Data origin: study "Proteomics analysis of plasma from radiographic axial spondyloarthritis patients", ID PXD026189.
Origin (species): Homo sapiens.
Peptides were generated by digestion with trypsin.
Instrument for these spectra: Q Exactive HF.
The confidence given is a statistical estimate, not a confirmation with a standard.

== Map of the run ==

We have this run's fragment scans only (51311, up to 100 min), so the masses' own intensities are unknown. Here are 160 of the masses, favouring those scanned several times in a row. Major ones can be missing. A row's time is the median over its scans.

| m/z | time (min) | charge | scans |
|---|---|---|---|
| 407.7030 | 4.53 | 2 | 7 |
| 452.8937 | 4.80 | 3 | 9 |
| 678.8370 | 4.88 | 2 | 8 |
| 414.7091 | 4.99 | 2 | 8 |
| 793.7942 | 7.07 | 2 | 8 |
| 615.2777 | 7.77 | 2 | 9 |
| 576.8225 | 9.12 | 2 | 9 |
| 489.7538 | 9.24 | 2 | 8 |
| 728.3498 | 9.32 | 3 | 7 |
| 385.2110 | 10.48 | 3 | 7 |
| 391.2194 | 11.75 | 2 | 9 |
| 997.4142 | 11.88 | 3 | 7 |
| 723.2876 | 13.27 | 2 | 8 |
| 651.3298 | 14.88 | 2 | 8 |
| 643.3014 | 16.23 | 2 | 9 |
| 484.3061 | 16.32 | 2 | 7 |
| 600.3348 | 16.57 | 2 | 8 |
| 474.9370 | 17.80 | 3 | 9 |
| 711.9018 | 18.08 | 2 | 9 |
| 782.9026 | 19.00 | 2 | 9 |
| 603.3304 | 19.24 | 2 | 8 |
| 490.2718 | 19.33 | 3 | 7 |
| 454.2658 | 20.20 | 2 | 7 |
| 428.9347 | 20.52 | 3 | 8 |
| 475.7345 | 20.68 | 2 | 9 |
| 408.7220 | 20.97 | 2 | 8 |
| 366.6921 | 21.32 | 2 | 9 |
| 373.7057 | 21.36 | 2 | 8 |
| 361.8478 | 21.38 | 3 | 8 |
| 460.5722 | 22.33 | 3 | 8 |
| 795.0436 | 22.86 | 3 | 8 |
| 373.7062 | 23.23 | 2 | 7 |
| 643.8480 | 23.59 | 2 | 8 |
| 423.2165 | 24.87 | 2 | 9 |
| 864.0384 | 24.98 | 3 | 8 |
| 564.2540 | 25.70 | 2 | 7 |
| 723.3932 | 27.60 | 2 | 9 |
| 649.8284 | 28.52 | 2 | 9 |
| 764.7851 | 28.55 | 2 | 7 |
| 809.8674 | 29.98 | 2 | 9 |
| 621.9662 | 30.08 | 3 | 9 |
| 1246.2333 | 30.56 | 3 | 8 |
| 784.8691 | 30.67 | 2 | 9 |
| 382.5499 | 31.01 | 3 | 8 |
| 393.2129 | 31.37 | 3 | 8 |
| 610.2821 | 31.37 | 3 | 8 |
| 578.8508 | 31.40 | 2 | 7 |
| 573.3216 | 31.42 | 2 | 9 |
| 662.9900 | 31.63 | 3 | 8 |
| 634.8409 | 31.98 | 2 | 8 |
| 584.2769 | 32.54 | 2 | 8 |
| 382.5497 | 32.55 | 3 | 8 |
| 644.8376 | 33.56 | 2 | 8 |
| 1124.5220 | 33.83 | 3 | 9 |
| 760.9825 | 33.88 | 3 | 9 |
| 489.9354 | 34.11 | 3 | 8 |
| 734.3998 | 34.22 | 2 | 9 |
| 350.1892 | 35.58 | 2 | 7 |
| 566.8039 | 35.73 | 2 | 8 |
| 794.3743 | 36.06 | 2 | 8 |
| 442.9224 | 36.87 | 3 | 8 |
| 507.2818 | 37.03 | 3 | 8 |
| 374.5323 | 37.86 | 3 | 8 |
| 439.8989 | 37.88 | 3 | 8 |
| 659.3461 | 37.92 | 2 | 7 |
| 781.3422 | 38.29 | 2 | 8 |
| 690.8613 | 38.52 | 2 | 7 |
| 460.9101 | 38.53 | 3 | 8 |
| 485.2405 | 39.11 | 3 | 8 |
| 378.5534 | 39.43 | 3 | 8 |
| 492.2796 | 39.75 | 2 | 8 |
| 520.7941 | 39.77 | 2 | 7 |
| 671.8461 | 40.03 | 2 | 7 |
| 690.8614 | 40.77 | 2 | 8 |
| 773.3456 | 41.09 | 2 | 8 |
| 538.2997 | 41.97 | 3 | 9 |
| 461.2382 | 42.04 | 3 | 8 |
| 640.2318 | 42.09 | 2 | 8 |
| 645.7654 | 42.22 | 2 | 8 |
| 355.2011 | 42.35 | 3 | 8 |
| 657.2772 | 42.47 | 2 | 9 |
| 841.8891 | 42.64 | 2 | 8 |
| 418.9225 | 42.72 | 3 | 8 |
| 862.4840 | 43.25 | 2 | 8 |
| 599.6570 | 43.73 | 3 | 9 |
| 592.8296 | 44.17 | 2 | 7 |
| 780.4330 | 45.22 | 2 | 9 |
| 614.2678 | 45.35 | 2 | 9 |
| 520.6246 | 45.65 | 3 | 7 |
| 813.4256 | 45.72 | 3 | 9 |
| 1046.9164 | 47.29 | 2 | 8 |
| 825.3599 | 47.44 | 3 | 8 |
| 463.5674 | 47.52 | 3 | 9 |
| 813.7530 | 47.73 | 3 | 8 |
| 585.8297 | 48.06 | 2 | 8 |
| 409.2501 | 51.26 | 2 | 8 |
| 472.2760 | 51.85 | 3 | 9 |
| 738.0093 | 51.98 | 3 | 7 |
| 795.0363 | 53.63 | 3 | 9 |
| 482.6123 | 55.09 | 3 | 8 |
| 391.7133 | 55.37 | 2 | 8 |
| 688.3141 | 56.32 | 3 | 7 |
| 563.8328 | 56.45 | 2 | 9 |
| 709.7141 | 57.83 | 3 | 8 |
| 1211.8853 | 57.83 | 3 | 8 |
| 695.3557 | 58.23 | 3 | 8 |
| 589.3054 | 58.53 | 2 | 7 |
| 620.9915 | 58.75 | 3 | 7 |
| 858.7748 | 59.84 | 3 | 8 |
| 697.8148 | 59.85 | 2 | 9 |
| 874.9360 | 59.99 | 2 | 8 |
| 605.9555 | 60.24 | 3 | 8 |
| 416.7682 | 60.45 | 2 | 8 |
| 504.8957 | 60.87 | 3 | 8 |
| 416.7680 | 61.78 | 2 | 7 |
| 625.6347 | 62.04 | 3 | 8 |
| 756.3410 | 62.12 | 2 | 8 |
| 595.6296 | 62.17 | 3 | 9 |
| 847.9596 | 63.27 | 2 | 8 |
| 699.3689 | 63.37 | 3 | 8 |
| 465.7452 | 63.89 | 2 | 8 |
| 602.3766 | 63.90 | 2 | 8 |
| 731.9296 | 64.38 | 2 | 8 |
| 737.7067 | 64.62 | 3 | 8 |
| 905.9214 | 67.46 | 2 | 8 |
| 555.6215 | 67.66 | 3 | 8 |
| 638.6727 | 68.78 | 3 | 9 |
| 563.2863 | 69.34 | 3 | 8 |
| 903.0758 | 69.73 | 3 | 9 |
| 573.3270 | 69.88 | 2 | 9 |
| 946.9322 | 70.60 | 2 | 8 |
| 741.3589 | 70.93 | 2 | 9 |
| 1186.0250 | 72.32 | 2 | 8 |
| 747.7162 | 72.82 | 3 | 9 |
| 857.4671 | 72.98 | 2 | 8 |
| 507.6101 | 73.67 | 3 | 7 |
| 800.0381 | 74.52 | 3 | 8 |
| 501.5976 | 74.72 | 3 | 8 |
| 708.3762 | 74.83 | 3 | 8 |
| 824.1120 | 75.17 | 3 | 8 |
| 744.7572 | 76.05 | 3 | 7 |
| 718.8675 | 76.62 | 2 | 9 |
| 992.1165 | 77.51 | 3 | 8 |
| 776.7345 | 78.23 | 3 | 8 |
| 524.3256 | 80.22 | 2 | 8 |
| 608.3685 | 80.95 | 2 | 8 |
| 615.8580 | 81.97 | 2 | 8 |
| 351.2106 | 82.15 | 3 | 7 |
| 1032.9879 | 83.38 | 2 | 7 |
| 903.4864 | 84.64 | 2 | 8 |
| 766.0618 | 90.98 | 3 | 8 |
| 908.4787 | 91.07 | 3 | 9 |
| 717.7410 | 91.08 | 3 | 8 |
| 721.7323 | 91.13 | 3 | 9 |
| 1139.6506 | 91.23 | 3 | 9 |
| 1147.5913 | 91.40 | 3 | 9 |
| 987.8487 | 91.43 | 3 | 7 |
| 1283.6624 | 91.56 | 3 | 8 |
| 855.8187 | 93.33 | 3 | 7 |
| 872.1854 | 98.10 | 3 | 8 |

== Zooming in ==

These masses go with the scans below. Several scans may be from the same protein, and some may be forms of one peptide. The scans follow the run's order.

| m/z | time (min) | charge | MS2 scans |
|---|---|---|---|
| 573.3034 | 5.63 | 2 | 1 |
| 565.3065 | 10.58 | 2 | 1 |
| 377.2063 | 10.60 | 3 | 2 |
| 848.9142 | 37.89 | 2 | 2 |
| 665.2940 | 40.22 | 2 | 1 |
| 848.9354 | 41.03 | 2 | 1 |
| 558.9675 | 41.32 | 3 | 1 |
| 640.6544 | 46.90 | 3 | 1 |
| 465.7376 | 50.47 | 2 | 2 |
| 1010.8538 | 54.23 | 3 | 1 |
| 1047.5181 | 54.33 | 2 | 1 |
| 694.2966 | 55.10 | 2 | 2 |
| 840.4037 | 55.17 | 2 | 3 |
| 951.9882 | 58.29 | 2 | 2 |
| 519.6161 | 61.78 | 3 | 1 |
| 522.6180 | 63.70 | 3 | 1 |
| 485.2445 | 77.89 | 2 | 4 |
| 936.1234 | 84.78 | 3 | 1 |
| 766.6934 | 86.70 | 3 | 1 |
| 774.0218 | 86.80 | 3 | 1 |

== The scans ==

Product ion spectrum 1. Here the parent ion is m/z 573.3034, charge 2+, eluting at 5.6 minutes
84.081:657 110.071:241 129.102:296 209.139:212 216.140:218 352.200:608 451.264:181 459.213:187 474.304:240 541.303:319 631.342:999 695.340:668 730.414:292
Rank 1: ITHVHVHM[Oxidation]R
ID confidence: good
Source protein: Vitamin K-dependent protein Z (PROZ, P22891)
Assigned peaks:
mz,ion
110.071,imm(H)
352.200,b3
451.264,b4
459.213,y3
541.303,precursor-CH4SO²⁺
631.342,y5-CH4SO
695.340,y5
730.414,y6-CH4SO

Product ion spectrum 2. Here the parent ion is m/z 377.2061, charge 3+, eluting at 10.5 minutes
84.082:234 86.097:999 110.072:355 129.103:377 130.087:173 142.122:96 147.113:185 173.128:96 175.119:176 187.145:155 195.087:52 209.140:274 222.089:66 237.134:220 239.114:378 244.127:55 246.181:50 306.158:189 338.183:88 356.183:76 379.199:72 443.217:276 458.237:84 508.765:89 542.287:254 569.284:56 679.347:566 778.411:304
Rank 1: ITHVHVHMR
ID confidence: firm
Source protein: Vitamin K-dependent protein Z (PROZ, P22891)
Assigned peaks:
mz,ion
86.097,imm(L/I)
110.072,imm(H)
175.119,y1
187.145,a2
209.140,int(HV-CO)
237.134,int(HV)
239.114,int(TH)
306.158,y2
338.183,int(THV)
443.217,y3
458.237,y7²⁺
508.765,y8²⁺
542.287,y4
679.347,y5
778.411,y6

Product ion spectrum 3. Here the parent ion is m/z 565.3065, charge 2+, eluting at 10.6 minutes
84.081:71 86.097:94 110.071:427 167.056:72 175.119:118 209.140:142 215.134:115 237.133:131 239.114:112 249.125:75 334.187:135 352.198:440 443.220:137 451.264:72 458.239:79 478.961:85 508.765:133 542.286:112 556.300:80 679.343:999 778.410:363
The same neutral mass as scan 2, at another charge and at about the same time. Shared peaks include scan 2's y1, y3, y4, y5, y6, y7²⁺ and y8²⁺.
Rank 1: ITHVHVHMR
ID confidence: firm
Source protein: Vitamin K-dependent protein Z (PROZ, P22891)
Assigned peaks:
mz,ion
86.097,imm(L/I)
110.071,imm(H)
175.119,y1
209.140,int(HV-CO)
237.133,int(HV)
239.114,int(TH)
334.187,b3-H2O
352.198,b3
443.220,y3
451.264,b4
458.239,y7²⁺
508.765,y8²⁺
542.286,y4
556.300,precursor-H2O²⁺
679.343,y5
778.410,y6

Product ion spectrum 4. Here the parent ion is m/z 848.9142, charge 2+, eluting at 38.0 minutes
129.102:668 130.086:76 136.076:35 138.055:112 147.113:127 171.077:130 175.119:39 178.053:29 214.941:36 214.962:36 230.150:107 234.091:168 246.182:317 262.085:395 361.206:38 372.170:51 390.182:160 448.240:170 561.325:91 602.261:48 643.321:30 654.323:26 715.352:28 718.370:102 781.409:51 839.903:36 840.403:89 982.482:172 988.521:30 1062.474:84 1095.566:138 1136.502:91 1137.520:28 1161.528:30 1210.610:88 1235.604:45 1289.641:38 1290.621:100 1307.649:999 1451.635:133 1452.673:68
Rank 1: C[Carbamidomethyl]TKPDLSNGYISDVK
ID confidence: firm
Source protein: Coagulation factor XIII B chain (F13B, P05160)
Assigned peaks:
mz,ion
129.102,y1-H2O
130.086,y1-NH3
136.076,imm(Y)
147.113,y1
230.150,int(TK)
234.091,a2
246.182,y2
262.085,b2
361.206,y3
372.170,b3-H2O
390.182,b3
448.240,y4
561.325,y5
602.261,b5
654.323,y12²⁺
715.352,b6
718.370,y13²⁺
781.409,y7
839.903,precursor-H2O²⁺
840.403,precursor-NH3²⁺
982.482,y9
1095.566,y10
1136.502,b10
1210.610,y11
1289.641,y12-H2O
1290.621,y12-NH3
1307.649,y12
1451.635,b13

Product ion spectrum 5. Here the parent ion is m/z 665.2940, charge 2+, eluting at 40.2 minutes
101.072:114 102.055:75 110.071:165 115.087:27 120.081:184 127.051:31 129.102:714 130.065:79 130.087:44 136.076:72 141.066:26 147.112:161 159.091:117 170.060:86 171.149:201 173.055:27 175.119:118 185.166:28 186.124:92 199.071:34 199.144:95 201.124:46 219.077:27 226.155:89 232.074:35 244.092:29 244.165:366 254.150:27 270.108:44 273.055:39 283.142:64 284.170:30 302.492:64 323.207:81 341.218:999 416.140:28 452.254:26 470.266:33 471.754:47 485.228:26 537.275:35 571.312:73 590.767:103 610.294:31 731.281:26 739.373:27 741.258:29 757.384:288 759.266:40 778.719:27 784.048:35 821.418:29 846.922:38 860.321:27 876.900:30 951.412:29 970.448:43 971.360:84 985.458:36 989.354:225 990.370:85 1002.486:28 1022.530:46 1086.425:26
Rank 1: C[Pyro-carbamidomethyl]EDGKWTEPPK
ID confidence: fair
Source protein: Coagulation factor XIII B chain (F13B, P05160), if the peptide is right
Assigned peaks:
mz,ion
102.055,imm(E)
129.102,y1-H2O
130.087,y1-NH3
147.112,y1
159.091,imm(W)
173.055,int(DG)
186.124,int(GK)
226.155,y2-H2O
244.165,y2
273.055,b2
323.207,y3-H2O
341.218,y3
452.254,y4-H2O
470.266,y4
471.754,y8²⁺
571.312,y5
731.281,a6
739.373,y6-H2O
741.258,b6-H2O
757.384,y6
759.266,b6
860.321,b7
971.360,b8-H2O
989.354,b8
1086.425,b9

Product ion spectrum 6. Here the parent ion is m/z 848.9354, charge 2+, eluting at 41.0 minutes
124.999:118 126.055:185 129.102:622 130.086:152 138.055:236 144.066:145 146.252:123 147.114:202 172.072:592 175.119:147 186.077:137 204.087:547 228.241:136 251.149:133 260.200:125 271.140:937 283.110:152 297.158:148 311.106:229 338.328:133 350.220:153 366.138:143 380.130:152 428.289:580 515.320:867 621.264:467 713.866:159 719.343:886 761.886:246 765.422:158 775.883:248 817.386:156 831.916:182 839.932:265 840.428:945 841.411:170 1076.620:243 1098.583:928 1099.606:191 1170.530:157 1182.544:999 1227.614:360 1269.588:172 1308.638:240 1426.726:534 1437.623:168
Rank 1: NGVAQEPVHLDSPAIK, carrying a sodium ion in place of a proton (+21.982 Da) at an undetermined site
ID confidence: good
Source protein: Alpha-1B-glycoprotein (A1BG, P04217)
Assigned peaks:
mz,ion
129.102,y1-H2O
130.086,y1-NH3
147.114,y1
172.072,b2
251.149,int(HL)
260.200,y2
271.140,b3
350.220,int(VHL)
428.289,y4
515.320,y5
621.264,b6
713.866,y13²⁺
719.343,b14²⁺
775.883,b15²⁺
817.386,b8
839.932,precursor-H2O²⁺
840.428,precursor-NH3²⁺
1076.620,y10
1182.544,b11
1269.588,b12
1426.726,y13

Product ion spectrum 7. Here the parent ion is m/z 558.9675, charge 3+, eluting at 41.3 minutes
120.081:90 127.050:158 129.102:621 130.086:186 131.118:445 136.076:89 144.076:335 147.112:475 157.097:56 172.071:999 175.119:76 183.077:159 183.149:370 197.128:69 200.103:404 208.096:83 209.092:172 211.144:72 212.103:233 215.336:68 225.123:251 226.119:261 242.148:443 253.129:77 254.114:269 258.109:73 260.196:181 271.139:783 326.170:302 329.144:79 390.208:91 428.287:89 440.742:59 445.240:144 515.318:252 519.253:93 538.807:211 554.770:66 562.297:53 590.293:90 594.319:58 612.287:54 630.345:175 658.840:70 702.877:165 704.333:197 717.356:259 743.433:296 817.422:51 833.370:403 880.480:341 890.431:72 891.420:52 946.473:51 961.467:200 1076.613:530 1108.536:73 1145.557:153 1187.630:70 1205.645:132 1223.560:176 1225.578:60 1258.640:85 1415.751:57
Against scan 6, the neutral mass is about 21.98 Da lighter. The peaks in common include scan 6's b2, b3, y1, y2, y4, y5 and y10. Moved by the same mass, divided by the ion's charge: that scan's y13²⁺ to 702.877.
Rank 1: NGVAQEPVHLDSPAIK
ID confidence: firm
Source protein: Alpha-1B-glycoprotein (A1BG, P04217)
Assigned peaks:
mz,ion
129.102,y1-H2O
130.086,y1-NH3
144.076,a2
147.112,y1
157.097,int(GV)
172.071,b2
197.128,int(PV)
200.103,int(AQ)
253.129,b3-H2O
254.114,b3-NH3
258.109,int(QE)
260.196,y2
271.139,b3
326.170,int(EPV)
329.144,int(AQE)
428.287,y4
440.742,y8²⁺
515.318,y5
538.807,y10²⁺
562.297,int(PVHLD)
594.319,y11-H2O²⁺
630.345,y6
658.840,y12-NH3²⁺
702.877,y13²⁺
743.433,y7
880.480,y8
1076.613,y10
1187.630,y11-H2O
1205.645,y11

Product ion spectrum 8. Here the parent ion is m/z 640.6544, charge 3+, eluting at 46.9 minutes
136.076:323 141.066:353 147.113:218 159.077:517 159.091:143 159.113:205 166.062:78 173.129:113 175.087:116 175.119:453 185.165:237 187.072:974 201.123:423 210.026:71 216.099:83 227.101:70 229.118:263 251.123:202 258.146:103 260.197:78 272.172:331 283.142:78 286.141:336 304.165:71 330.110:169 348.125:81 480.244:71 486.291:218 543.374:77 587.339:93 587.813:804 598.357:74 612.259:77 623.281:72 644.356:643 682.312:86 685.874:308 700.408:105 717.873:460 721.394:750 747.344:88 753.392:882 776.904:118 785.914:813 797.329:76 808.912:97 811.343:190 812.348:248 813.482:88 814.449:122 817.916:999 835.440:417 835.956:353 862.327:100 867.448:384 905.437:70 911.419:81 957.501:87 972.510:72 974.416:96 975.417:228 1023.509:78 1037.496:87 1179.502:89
Rank 1: GEVQ[Deamidated]AM[Oxidation]LGQSTEELRVR
ID confidence: firm
Source protein: Apolipoprotein E (APOE, P02649)
Assigned peaks:
mz,ion
159.077,a2
175.119,y1
187.072,b2
201.123,int(EV-CO)
216.099,int(QS)
229.118,int(EV)
258.146,a3
286.141,b3
348.125,int(Q[Deamidated]AM[Oxidation])
543.374,y4
587.813,y10²⁺
644.356,y11²⁺
685.874,y12-CH4SO²⁺
717.873,y12²⁺
721.394,y13-CH4SO²⁺
753.392,y13²⁺
785.914,y14-CH4SO²⁺
808.912,y14-H2O²⁺
817.916,y14²⁺
867.448,y15²⁺
972.510,y8-NH3

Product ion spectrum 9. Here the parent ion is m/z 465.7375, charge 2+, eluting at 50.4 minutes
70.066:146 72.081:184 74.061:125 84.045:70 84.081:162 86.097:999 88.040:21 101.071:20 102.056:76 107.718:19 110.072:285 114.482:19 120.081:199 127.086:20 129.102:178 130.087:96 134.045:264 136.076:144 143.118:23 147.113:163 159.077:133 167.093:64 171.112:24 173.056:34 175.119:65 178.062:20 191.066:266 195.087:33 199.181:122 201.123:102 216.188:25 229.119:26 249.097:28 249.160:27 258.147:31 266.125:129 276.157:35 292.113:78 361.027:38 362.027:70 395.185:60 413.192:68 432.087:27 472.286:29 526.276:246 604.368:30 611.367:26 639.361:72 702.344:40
Rank 1: HQFLLTGD
ID confidence: firm
Source protein: Alpha-1B-glycoprotein (A1BG, P04217)
Assigned peaks:
mz,ion
74.061,imm(T)
84.045,imm(Q-NH3)
86.097,imm(L/I)
88.040,imm(D)
101.071,imm(Q)
110.072,imm(H)
120.081,imm(F)
134.045,y1
159.077,int(TG)
173.056,y2-H2O
191.066,y2
249.097,b2-NH3
266.125,b2
292.113,y3
395.185,b3-H2O
413.192,b3
526.276,b4
611.367,a5
639.361,b5

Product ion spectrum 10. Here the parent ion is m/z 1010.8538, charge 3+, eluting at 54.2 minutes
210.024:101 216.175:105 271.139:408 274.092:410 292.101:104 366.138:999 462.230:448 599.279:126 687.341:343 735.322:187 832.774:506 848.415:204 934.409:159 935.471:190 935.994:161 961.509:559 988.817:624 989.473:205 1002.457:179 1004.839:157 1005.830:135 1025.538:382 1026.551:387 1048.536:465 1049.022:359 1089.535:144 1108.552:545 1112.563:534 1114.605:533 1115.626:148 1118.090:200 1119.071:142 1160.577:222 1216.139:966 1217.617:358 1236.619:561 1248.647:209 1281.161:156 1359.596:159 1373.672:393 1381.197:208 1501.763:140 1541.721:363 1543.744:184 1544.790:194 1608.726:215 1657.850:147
Rank 1: NGVAQEPVHLDSPAIKHQFLLTGDTQ[Deamidated]GR with an M+1 precursor
ID confidence: good
Source protein: Alpha-1B-glycoprotein (A1BG, P04217)
Assigned peaks:
mz,ion
271.139,b3
462.230,y4
599.279,b6
687.341,y12²⁺
735.322,y7
848.415,y8
961.509,y9
1004.839,precursor-NH3³⁺
1108.552,y10
1118.090,y20²⁺
1160.577,b11
1216.139,y22²⁺
1236.619,y11
1373.672,y12
1501.763,y13

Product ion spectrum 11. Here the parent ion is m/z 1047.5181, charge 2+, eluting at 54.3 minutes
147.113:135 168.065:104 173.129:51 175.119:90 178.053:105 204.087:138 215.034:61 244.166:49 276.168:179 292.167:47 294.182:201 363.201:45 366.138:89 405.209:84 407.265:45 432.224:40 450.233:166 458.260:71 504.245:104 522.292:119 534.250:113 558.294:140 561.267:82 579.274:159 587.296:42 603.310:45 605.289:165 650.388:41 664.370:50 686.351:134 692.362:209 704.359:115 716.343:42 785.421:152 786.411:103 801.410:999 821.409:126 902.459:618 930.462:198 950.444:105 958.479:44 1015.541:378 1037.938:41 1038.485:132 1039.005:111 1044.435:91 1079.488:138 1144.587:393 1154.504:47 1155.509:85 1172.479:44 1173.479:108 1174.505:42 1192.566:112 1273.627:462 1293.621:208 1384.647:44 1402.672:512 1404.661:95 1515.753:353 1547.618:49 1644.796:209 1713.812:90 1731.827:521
Rank 1: AYKSELEEQ[Deamidated]LTPVAEETR
ID confidence: firm
Source protein: Apolipoprotein E (APOE, P02649)
Assigned peaks:
mz,ion
175.119,y1
276.168,y2
292.167,int(YK)
363.201,b3
405.209,y3
432.224,b4-H2O
450.233,b4
458.260,int(KSEL)
534.250,y4
561.267,b5-H2O
579.274,b5
605.289,y5
664.370,a6
686.351,y6-H2O
692.362,b6
704.359,y6
801.410,y7
821.409,b7
902.459,y8
930.462,y16²⁺
950.444,b8
1015.541,y9
1039.005,precursor-NH3²⁺
1079.488,b9
1144.587,y10
1192.566,b10
1273.627,y11
1293.621,b11
1384.647,y12-H2O
1402.672,y12
1515.753,y13
1644.796,y14
1713.812,y15-H2O
1731.827,y15

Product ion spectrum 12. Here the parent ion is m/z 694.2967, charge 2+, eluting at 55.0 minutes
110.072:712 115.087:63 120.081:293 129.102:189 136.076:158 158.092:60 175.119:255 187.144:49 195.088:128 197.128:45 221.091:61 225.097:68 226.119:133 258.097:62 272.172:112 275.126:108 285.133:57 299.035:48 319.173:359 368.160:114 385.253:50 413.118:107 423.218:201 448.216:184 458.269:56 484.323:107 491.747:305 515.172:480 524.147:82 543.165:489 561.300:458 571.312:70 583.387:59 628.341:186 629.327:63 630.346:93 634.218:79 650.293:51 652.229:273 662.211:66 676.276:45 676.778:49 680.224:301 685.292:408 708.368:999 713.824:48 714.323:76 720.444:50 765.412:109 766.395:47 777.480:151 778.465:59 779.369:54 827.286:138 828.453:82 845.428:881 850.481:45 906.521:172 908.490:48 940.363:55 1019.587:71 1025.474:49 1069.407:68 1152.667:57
Rank 1: C[Pyro-carbamidomethyl]FDHHFLEGSR
ID confidence: fair
Source protein: Coagulation factor XIII B chain (F13B, P05160), if the peptide is right
Assigned peaks:
mz,ion
110.072,imm(H)
120.081,imm(F)
158.092,y1-NH3
175.119,y1
275.126,int(HH)
285.133,int(HF)
319.173,y3
423.218,y7²⁺
448.216,y4
491.747,y8²⁺
515.172,a4
543.165,b4
561.300,y5
652.229,a5
662.211,b5-H2O
680.224,b5
685.292,precursor-H2O²⁺
708.368,y6
845.428,y7

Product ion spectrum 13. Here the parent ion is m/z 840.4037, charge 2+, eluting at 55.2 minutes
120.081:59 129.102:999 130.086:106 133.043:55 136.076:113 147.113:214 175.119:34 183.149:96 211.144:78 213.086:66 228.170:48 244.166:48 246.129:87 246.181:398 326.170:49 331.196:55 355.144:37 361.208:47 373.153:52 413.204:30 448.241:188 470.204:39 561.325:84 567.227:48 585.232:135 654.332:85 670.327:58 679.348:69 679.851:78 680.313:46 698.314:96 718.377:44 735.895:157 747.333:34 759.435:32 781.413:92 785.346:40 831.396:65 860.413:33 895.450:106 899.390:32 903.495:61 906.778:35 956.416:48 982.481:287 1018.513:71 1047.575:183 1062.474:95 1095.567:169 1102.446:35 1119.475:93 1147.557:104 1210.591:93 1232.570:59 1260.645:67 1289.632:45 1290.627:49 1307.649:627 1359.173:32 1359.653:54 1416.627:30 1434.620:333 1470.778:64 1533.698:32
Against scan 4, this peptide measures about 17.02 Da lighter. Shared peaks include that scan's y5, y7, y9, y10, y11, y12, y12²⁺ and y13²⁺. Moved by the same mass: scan 4's b3 to 373.153, b5 to 585.232, b10 to 1119.475, b13 to 1434.620.
Rank 1: C[Pyro-carbamidomethyl]TKPDLSNGYISDVK
ID confidence: fair
Source protein: Coagulation factor XIII B chain (F13B, P05160), if the peptide is right
Assigned peaks:
mz,ion
129.102,y1-H2O
130.086,y1-NH3
136.076,imm(Y)
147.113,y1
213.086,int(PD)
228.170,y2-H2O
246.181,y2
326.170,int(PDL)
355.144,b3-H2O
361.208,y3
373.153,b3
413.204,int(PDLS)
448.241,y4
470.204,b4
561.325,y5
567.227,b5-H2O
585.232,b5
654.332,y12²⁺
670.327,a6
680.313,b6-H2O
698.314,b6
718.377,y13²⁺
781.413,y7
785.346,b7
831.396,precursor-H2O²⁺
895.450,y8
899.390,b8
956.416,b9
982.481,y9
1095.567,y10
1102.446,b10-NH3
1119.475,b10
1210.591,y11
1232.570,b11
1289.632,y12-H2O
1290.627,y12-NH3
1307.649,y12
1434.620,b13
1533.698,b14

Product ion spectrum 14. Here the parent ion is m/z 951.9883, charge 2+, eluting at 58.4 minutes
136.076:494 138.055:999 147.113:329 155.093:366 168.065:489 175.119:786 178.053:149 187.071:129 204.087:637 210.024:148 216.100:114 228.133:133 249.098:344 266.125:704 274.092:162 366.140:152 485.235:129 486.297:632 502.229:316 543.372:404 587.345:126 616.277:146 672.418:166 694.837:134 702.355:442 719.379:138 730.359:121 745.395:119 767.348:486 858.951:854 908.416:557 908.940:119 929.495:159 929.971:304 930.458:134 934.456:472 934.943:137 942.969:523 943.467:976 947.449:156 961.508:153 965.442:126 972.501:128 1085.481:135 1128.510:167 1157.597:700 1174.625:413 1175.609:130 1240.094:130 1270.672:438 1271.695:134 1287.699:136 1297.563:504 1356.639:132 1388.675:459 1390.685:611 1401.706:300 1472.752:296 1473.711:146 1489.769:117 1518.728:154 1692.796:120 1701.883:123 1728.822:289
Compared with scan 8, the neutral mass is about 16.98 Da lighter. The peaks in common include that scan's b2, y1 and y4. Shifted by that mass, divided by the ion's charge: scan 8's y15²⁺ to 858.951.
Rank 1: GEVQAMLGQSTEELRVR
ID confidence: firm
Source protein: Apolipoprotein E (APOE, P02649)
Assigned peaks:
mz,ion
175.119,y1
187.071,b2
485.235,b5
543.372,y4
616.277,b6
672.418,y5
745.395,y13²⁺
858.951,y15²⁺
943.467,precursor-NH3²⁺
972.501,y8-NH3
1085.481,b11-NH3
1157.597,y10-NH3
1174.625,y10
1270.672,y11-NH3
1287.699,y11
1401.706,y12-NH3
1472.752,y13-NH3
1489.769,y13

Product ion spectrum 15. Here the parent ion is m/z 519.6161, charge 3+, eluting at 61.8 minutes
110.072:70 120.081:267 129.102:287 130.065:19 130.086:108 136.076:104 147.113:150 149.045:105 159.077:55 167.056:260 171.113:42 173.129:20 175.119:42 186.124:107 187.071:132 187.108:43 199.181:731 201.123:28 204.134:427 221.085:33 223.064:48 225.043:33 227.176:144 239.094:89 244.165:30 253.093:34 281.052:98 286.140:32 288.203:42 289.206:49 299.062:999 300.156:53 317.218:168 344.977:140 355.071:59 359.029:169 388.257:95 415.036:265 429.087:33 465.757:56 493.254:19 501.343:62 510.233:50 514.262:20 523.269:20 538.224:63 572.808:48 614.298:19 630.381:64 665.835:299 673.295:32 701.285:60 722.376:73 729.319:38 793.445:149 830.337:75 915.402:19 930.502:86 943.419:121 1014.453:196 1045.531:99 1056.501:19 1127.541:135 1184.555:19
Rank 1: LLGEVDHYQ[Deamidated]LALGK
ID confidence: firm
Source protein: Ficolin-3 (FCN3, O75636)
Assigned peaks:
mz,ion
110.072,imm(H)
129.102,y1-H2O
130.086,y1-NH3
136.076,imm(Y)
147.113,y1
159.077,int(GE-CO)
171.113,int(LG)
186.124,y2-H2O
187.071,int(GE)
187.108,y2-NH3
199.181,a2
204.134,y2
227.176,b2
253.093,int(DH)
286.140,int(GEV)
300.156,int(LGE)
317.218,y3
388.257,y4
465.757,y8²⁺
501.343,y5
514.262,y9-H2O²⁺
523.269,y9²⁺
572.808,y10²⁺
630.381,y6
665.835,y12²⁺
722.376,y13²⁺
793.445,y7
930.502,y8
1045.531,y9
1056.501,b9

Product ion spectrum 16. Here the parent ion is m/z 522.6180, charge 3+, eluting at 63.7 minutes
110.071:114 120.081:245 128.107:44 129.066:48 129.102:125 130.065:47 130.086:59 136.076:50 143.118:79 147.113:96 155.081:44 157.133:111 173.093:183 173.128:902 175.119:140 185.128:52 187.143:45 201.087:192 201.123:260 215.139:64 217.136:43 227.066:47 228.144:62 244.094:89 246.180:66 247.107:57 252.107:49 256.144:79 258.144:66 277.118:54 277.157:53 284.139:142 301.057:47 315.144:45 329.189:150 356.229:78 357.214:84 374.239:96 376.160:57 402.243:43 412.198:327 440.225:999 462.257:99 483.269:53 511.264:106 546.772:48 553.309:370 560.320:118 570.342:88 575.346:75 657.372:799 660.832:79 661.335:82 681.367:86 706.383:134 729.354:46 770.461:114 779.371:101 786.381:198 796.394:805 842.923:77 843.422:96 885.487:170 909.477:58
Rank 1: RAPDLQDLPWQVK
ID confidence: firm
Source protein: Vitamin K-dependent protein Z (PROZ, P22891)
Assigned peaks:
mz,ion
129.102,y1-H2O
130.086,y1-NH3
147.113,y1
228.144,b2
244.094,int(QD)
246.180,y2
256.144,int(PW-CO)
277.157,b5²⁺
284.139,int(PW)
315.144,int(WQ)
329.189,y5²⁺
356.229,y3-H2O
357.214,y3-NH3
374.239,y3
412.198,int(PWQ)
440.225,b4
511.264,int(PWQV)
553.309,b5
560.320,y4
657.372,y5
660.832,b11²⁺
661.335,b11²⁺ iso1
681.367,b6
770.461,y6
779.371,b7-NH3
796.394,b7
885.487,y7
909.477,b8

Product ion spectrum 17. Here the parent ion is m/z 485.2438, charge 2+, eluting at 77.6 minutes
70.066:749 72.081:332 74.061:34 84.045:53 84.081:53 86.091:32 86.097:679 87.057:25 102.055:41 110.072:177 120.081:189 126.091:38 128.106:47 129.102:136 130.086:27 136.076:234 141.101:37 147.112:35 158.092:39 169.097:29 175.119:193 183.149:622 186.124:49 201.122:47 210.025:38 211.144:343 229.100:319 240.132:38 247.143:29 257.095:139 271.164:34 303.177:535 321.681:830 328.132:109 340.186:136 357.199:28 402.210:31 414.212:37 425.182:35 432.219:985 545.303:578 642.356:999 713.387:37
Rank 1: C[Pyro-carbamidomethyl]LAPLEGAR
ID confidence: fair
Source protein: Alpha-1B-glycoprotein (A1BG, P04217), if the peptide is right
Assigned peaks:
mz,ion
70.066,imm(P)
84.045,imm(E-H2O)
86.097,imm(L/I)
102.055,imm(E)
141.101,int(AP-CO)
158.092,y1-NH3
169.097,int(AP)
175.119,y1
183.149,int(PL-CO)
211.144,int(PL)
229.100,a2
257.095,b2
303.177,y3
321.681,y6²⁺
328.132,b3
340.186,int(PLE)
357.199,y7²⁺
414.212,y4-H2O
425.182,b4
432.219,y4
545.303,y5
642.356,y6
713.387,y7

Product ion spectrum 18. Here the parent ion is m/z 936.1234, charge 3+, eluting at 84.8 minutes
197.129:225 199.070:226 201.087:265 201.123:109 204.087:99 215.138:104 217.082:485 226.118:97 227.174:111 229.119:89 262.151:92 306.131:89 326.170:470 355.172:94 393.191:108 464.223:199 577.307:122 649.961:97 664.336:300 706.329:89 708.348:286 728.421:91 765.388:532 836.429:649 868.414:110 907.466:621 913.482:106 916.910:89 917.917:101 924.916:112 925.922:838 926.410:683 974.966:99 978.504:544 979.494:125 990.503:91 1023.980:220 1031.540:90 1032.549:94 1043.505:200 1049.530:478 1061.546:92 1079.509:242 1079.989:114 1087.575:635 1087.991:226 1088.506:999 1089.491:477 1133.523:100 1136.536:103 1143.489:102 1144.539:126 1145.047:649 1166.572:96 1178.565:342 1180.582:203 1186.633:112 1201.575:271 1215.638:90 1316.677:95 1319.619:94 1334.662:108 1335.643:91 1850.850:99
Rank 1: YRSW[Oxidation]VPHTFESELSDPVELLVAES
ID confidence: speculative
Source protein: Alpha-1B-glycoprotein (A1BG, P04217), if the peptide is right
Assigned peaks:
mz,ion
217.082,y2-H2O
306.131,y3
326.170,int(PVE)
708.348,b5
868.414,b14²⁺
916.910,b15-H2O²⁺
925.922,b15²⁺
1023.980,b17²⁺
1043.505,b8
1079.509,b18-H2O²⁺
1079.989,b18-NH3²⁺
1088.506,b18²⁺
1136.536,b19-NH3²⁺
1145.047,b19²⁺
1201.575,b20²⁺
1319.619,b10
1850.850,b15

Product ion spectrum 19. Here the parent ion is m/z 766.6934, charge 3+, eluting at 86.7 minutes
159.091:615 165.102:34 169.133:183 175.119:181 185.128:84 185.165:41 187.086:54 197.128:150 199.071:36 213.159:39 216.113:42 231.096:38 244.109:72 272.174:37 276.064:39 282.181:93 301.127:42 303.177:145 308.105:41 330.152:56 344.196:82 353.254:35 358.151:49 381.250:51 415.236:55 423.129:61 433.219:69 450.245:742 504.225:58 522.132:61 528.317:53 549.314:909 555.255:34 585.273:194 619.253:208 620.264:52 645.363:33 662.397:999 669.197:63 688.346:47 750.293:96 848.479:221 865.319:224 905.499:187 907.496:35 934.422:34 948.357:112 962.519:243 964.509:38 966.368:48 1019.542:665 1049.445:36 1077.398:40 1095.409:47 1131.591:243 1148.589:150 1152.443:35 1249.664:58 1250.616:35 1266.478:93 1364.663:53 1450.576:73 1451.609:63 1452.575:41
Rank 1: ALPVFC[Carbamidomethyl]DMDTEGGGWLVFQR
ID confidence: firm
Source protein: Ficolin-3 (FCN3, O75636)
Assigned peaks:
mz,ion
159.091,imm(W)
169.133,int(PV-CO)
175.119,y1
185.128,b2
185.165,int(LV-CO)
197.128,int(PV)
213.159,int(LV)
216.113,int(GW-CO)
231.096,int(TE)
244.109,int(GW)
276.064,int(C[Carbamidomethyl]D)
282.181,b3
301.127,int(GGW)
303.177,y2
308.105,int(FC[Carbamidomethyl])
344.196,int(PVF)
353.254,a4
358.151,int(GGGW)
381.250,b4
423.129,int(FC[Carbamidomethyl]D)
433.219,y3-NH3
450.245,y3
504.225,int(PVFC[Carbamidomethyl])
522.132,int(C[Carbamidomethyl]DMD)
528.317,b5
549.314,y4
619.253,int(PVFC[Carbamidomethyl]D)
662.397,y5
688.346,b6
750.293,int(PVFC[Carbamidomethyl]DM)
848.479,y6
905.499,y7
934.422,b8
962.519,y8
1019.542,y9
1049.445,b9
1148.589,y10
1364.663,y12

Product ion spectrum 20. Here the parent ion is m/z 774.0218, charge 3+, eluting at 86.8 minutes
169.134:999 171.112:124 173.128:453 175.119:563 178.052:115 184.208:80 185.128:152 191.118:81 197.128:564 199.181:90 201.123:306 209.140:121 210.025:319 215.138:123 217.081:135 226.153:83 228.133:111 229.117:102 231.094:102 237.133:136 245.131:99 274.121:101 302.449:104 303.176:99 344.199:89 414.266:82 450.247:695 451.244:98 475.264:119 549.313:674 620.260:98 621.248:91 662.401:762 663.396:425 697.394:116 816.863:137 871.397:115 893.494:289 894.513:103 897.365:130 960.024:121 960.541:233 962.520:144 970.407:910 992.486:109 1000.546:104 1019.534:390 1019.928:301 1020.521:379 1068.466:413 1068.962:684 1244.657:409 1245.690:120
Compared with scan 19, the neutral mass is about 21.99 Da heavier. Recurring here: that scan's b2, y1, y2, y3, y4, y5, y8 and y9.
Rank 1: ALPVFC[Carbamidomethyl]DMDTEGGGWLVFQR plus a sodium ion in place of a proton (+21.982 Da), site not determined
ID confidence: good
Source protein: Ficolin-3 (FCN3, O75636)
Assigned peaks:
mz,ion
175.119,y1
185.128,b2
303.176,y2
344.199,int(PVF)
450.247,y3
549.313,y4
662.401,y5
816.863,y14²⁺
962.520,y8
970.407,y16²⁺
1019.534,y9
1019.928,y17²⁺
1068.466,y18²⁺
1068.962,y18²⁺ iso1

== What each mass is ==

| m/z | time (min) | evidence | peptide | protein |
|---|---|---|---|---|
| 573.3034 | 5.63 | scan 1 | ITHVHVHM[Oxidation]R | PROZ |
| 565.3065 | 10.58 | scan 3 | ITHVHVHMR | PROZ |
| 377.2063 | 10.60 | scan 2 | ITHVHVHMR | PROZ |
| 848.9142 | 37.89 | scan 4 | C[Carbamidomethyl]TKPDLSNGYISDVK | F13B |
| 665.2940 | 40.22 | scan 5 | C[Pyro-carbamidomethyl]EDGKWTEPPK (uncertain) | F13B, if the peptide is right |
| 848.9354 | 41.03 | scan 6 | NGVAQEPVHLDSPAIK, carrying a sodium ion in place of a proton (+21.982 Da) at an undetermined site | A1BG |
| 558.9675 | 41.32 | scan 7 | NGVAQEPVHLDSPAIK | A1BG |
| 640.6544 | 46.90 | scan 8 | GEVQ[Deamidated]AM[Oxidation]LGQSTEELRVR | APOE |
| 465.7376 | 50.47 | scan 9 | HQFLLTGD | A1BG |
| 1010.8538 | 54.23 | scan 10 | NGVAQEPVHLDSPAIKHQFLLTGDTQ[Deamidated]GR with an M+1 precursor | A1BG |
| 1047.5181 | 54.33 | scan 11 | AYKSELEEQ[Deamidated]LTPVAEETR | APOE |
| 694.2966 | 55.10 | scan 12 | C[Pyro-carbamidomethyl]FDHHFLEGSR (uncertain) | F13B, if the peptide is right |
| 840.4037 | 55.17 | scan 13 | C[Pyro-carbamidomethyl]TKPDLSNGYISDVK (uncertain) | F13B, if the peptide is right |
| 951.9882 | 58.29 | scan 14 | GEVQAMLGQSTEELRVR | APOE |
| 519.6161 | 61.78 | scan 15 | LLGEVDHYQ[Deamidated]LALGK | FCN3 |
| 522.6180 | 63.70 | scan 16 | RAPDLQDLPWQVK | PROZ |
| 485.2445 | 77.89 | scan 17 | C[Pyro-carbamidomethyl]LAPLEGAR (uncertain) | A1BG, if the peptide is right |
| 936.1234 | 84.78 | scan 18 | YRSW[Oxidation]VPHTFESELSDPVELLVAES (only a guess) | A1BG, if the peptide is right |
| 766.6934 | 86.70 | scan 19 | ALPVFC[Carbamidomethyl]DMDTEGGGWLVFQR | FCN3 |
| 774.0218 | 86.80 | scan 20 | ALPVFC[Carbamidomethyl]DMDTEGGGWLVFQR and a sodium ion in place of a proton (+21.982 Da), position not fixed by the fragments | FCN3 |

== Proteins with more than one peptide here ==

- Scans 1, 2, 3 and 16: 2 peptides of Vitamin K-dependent protein Z (PROZ, P22891). These scans cover residues 181-193 and 244-252 of its 400 residues.
- Scans 6, 7, 9 and 10: 3 peptides of Alpha-1B-glycoprotein (A1BG, P04217). These scans cover residues 63-90 of its 495 residues. Scans 17 and 18 may belong here too.
- Scans 8, 11 and 14: 2 peptides of Apolipoprotein E (APOE, P02649). These scans cover residues 91-108 and 138-154 of its 317 residues.
- Scans 15, 19 and 20: 2 peptides of Ficolin-3 (FCN3, O75636). These scans cover residues 116-135 and 200-213 of its 299 residues.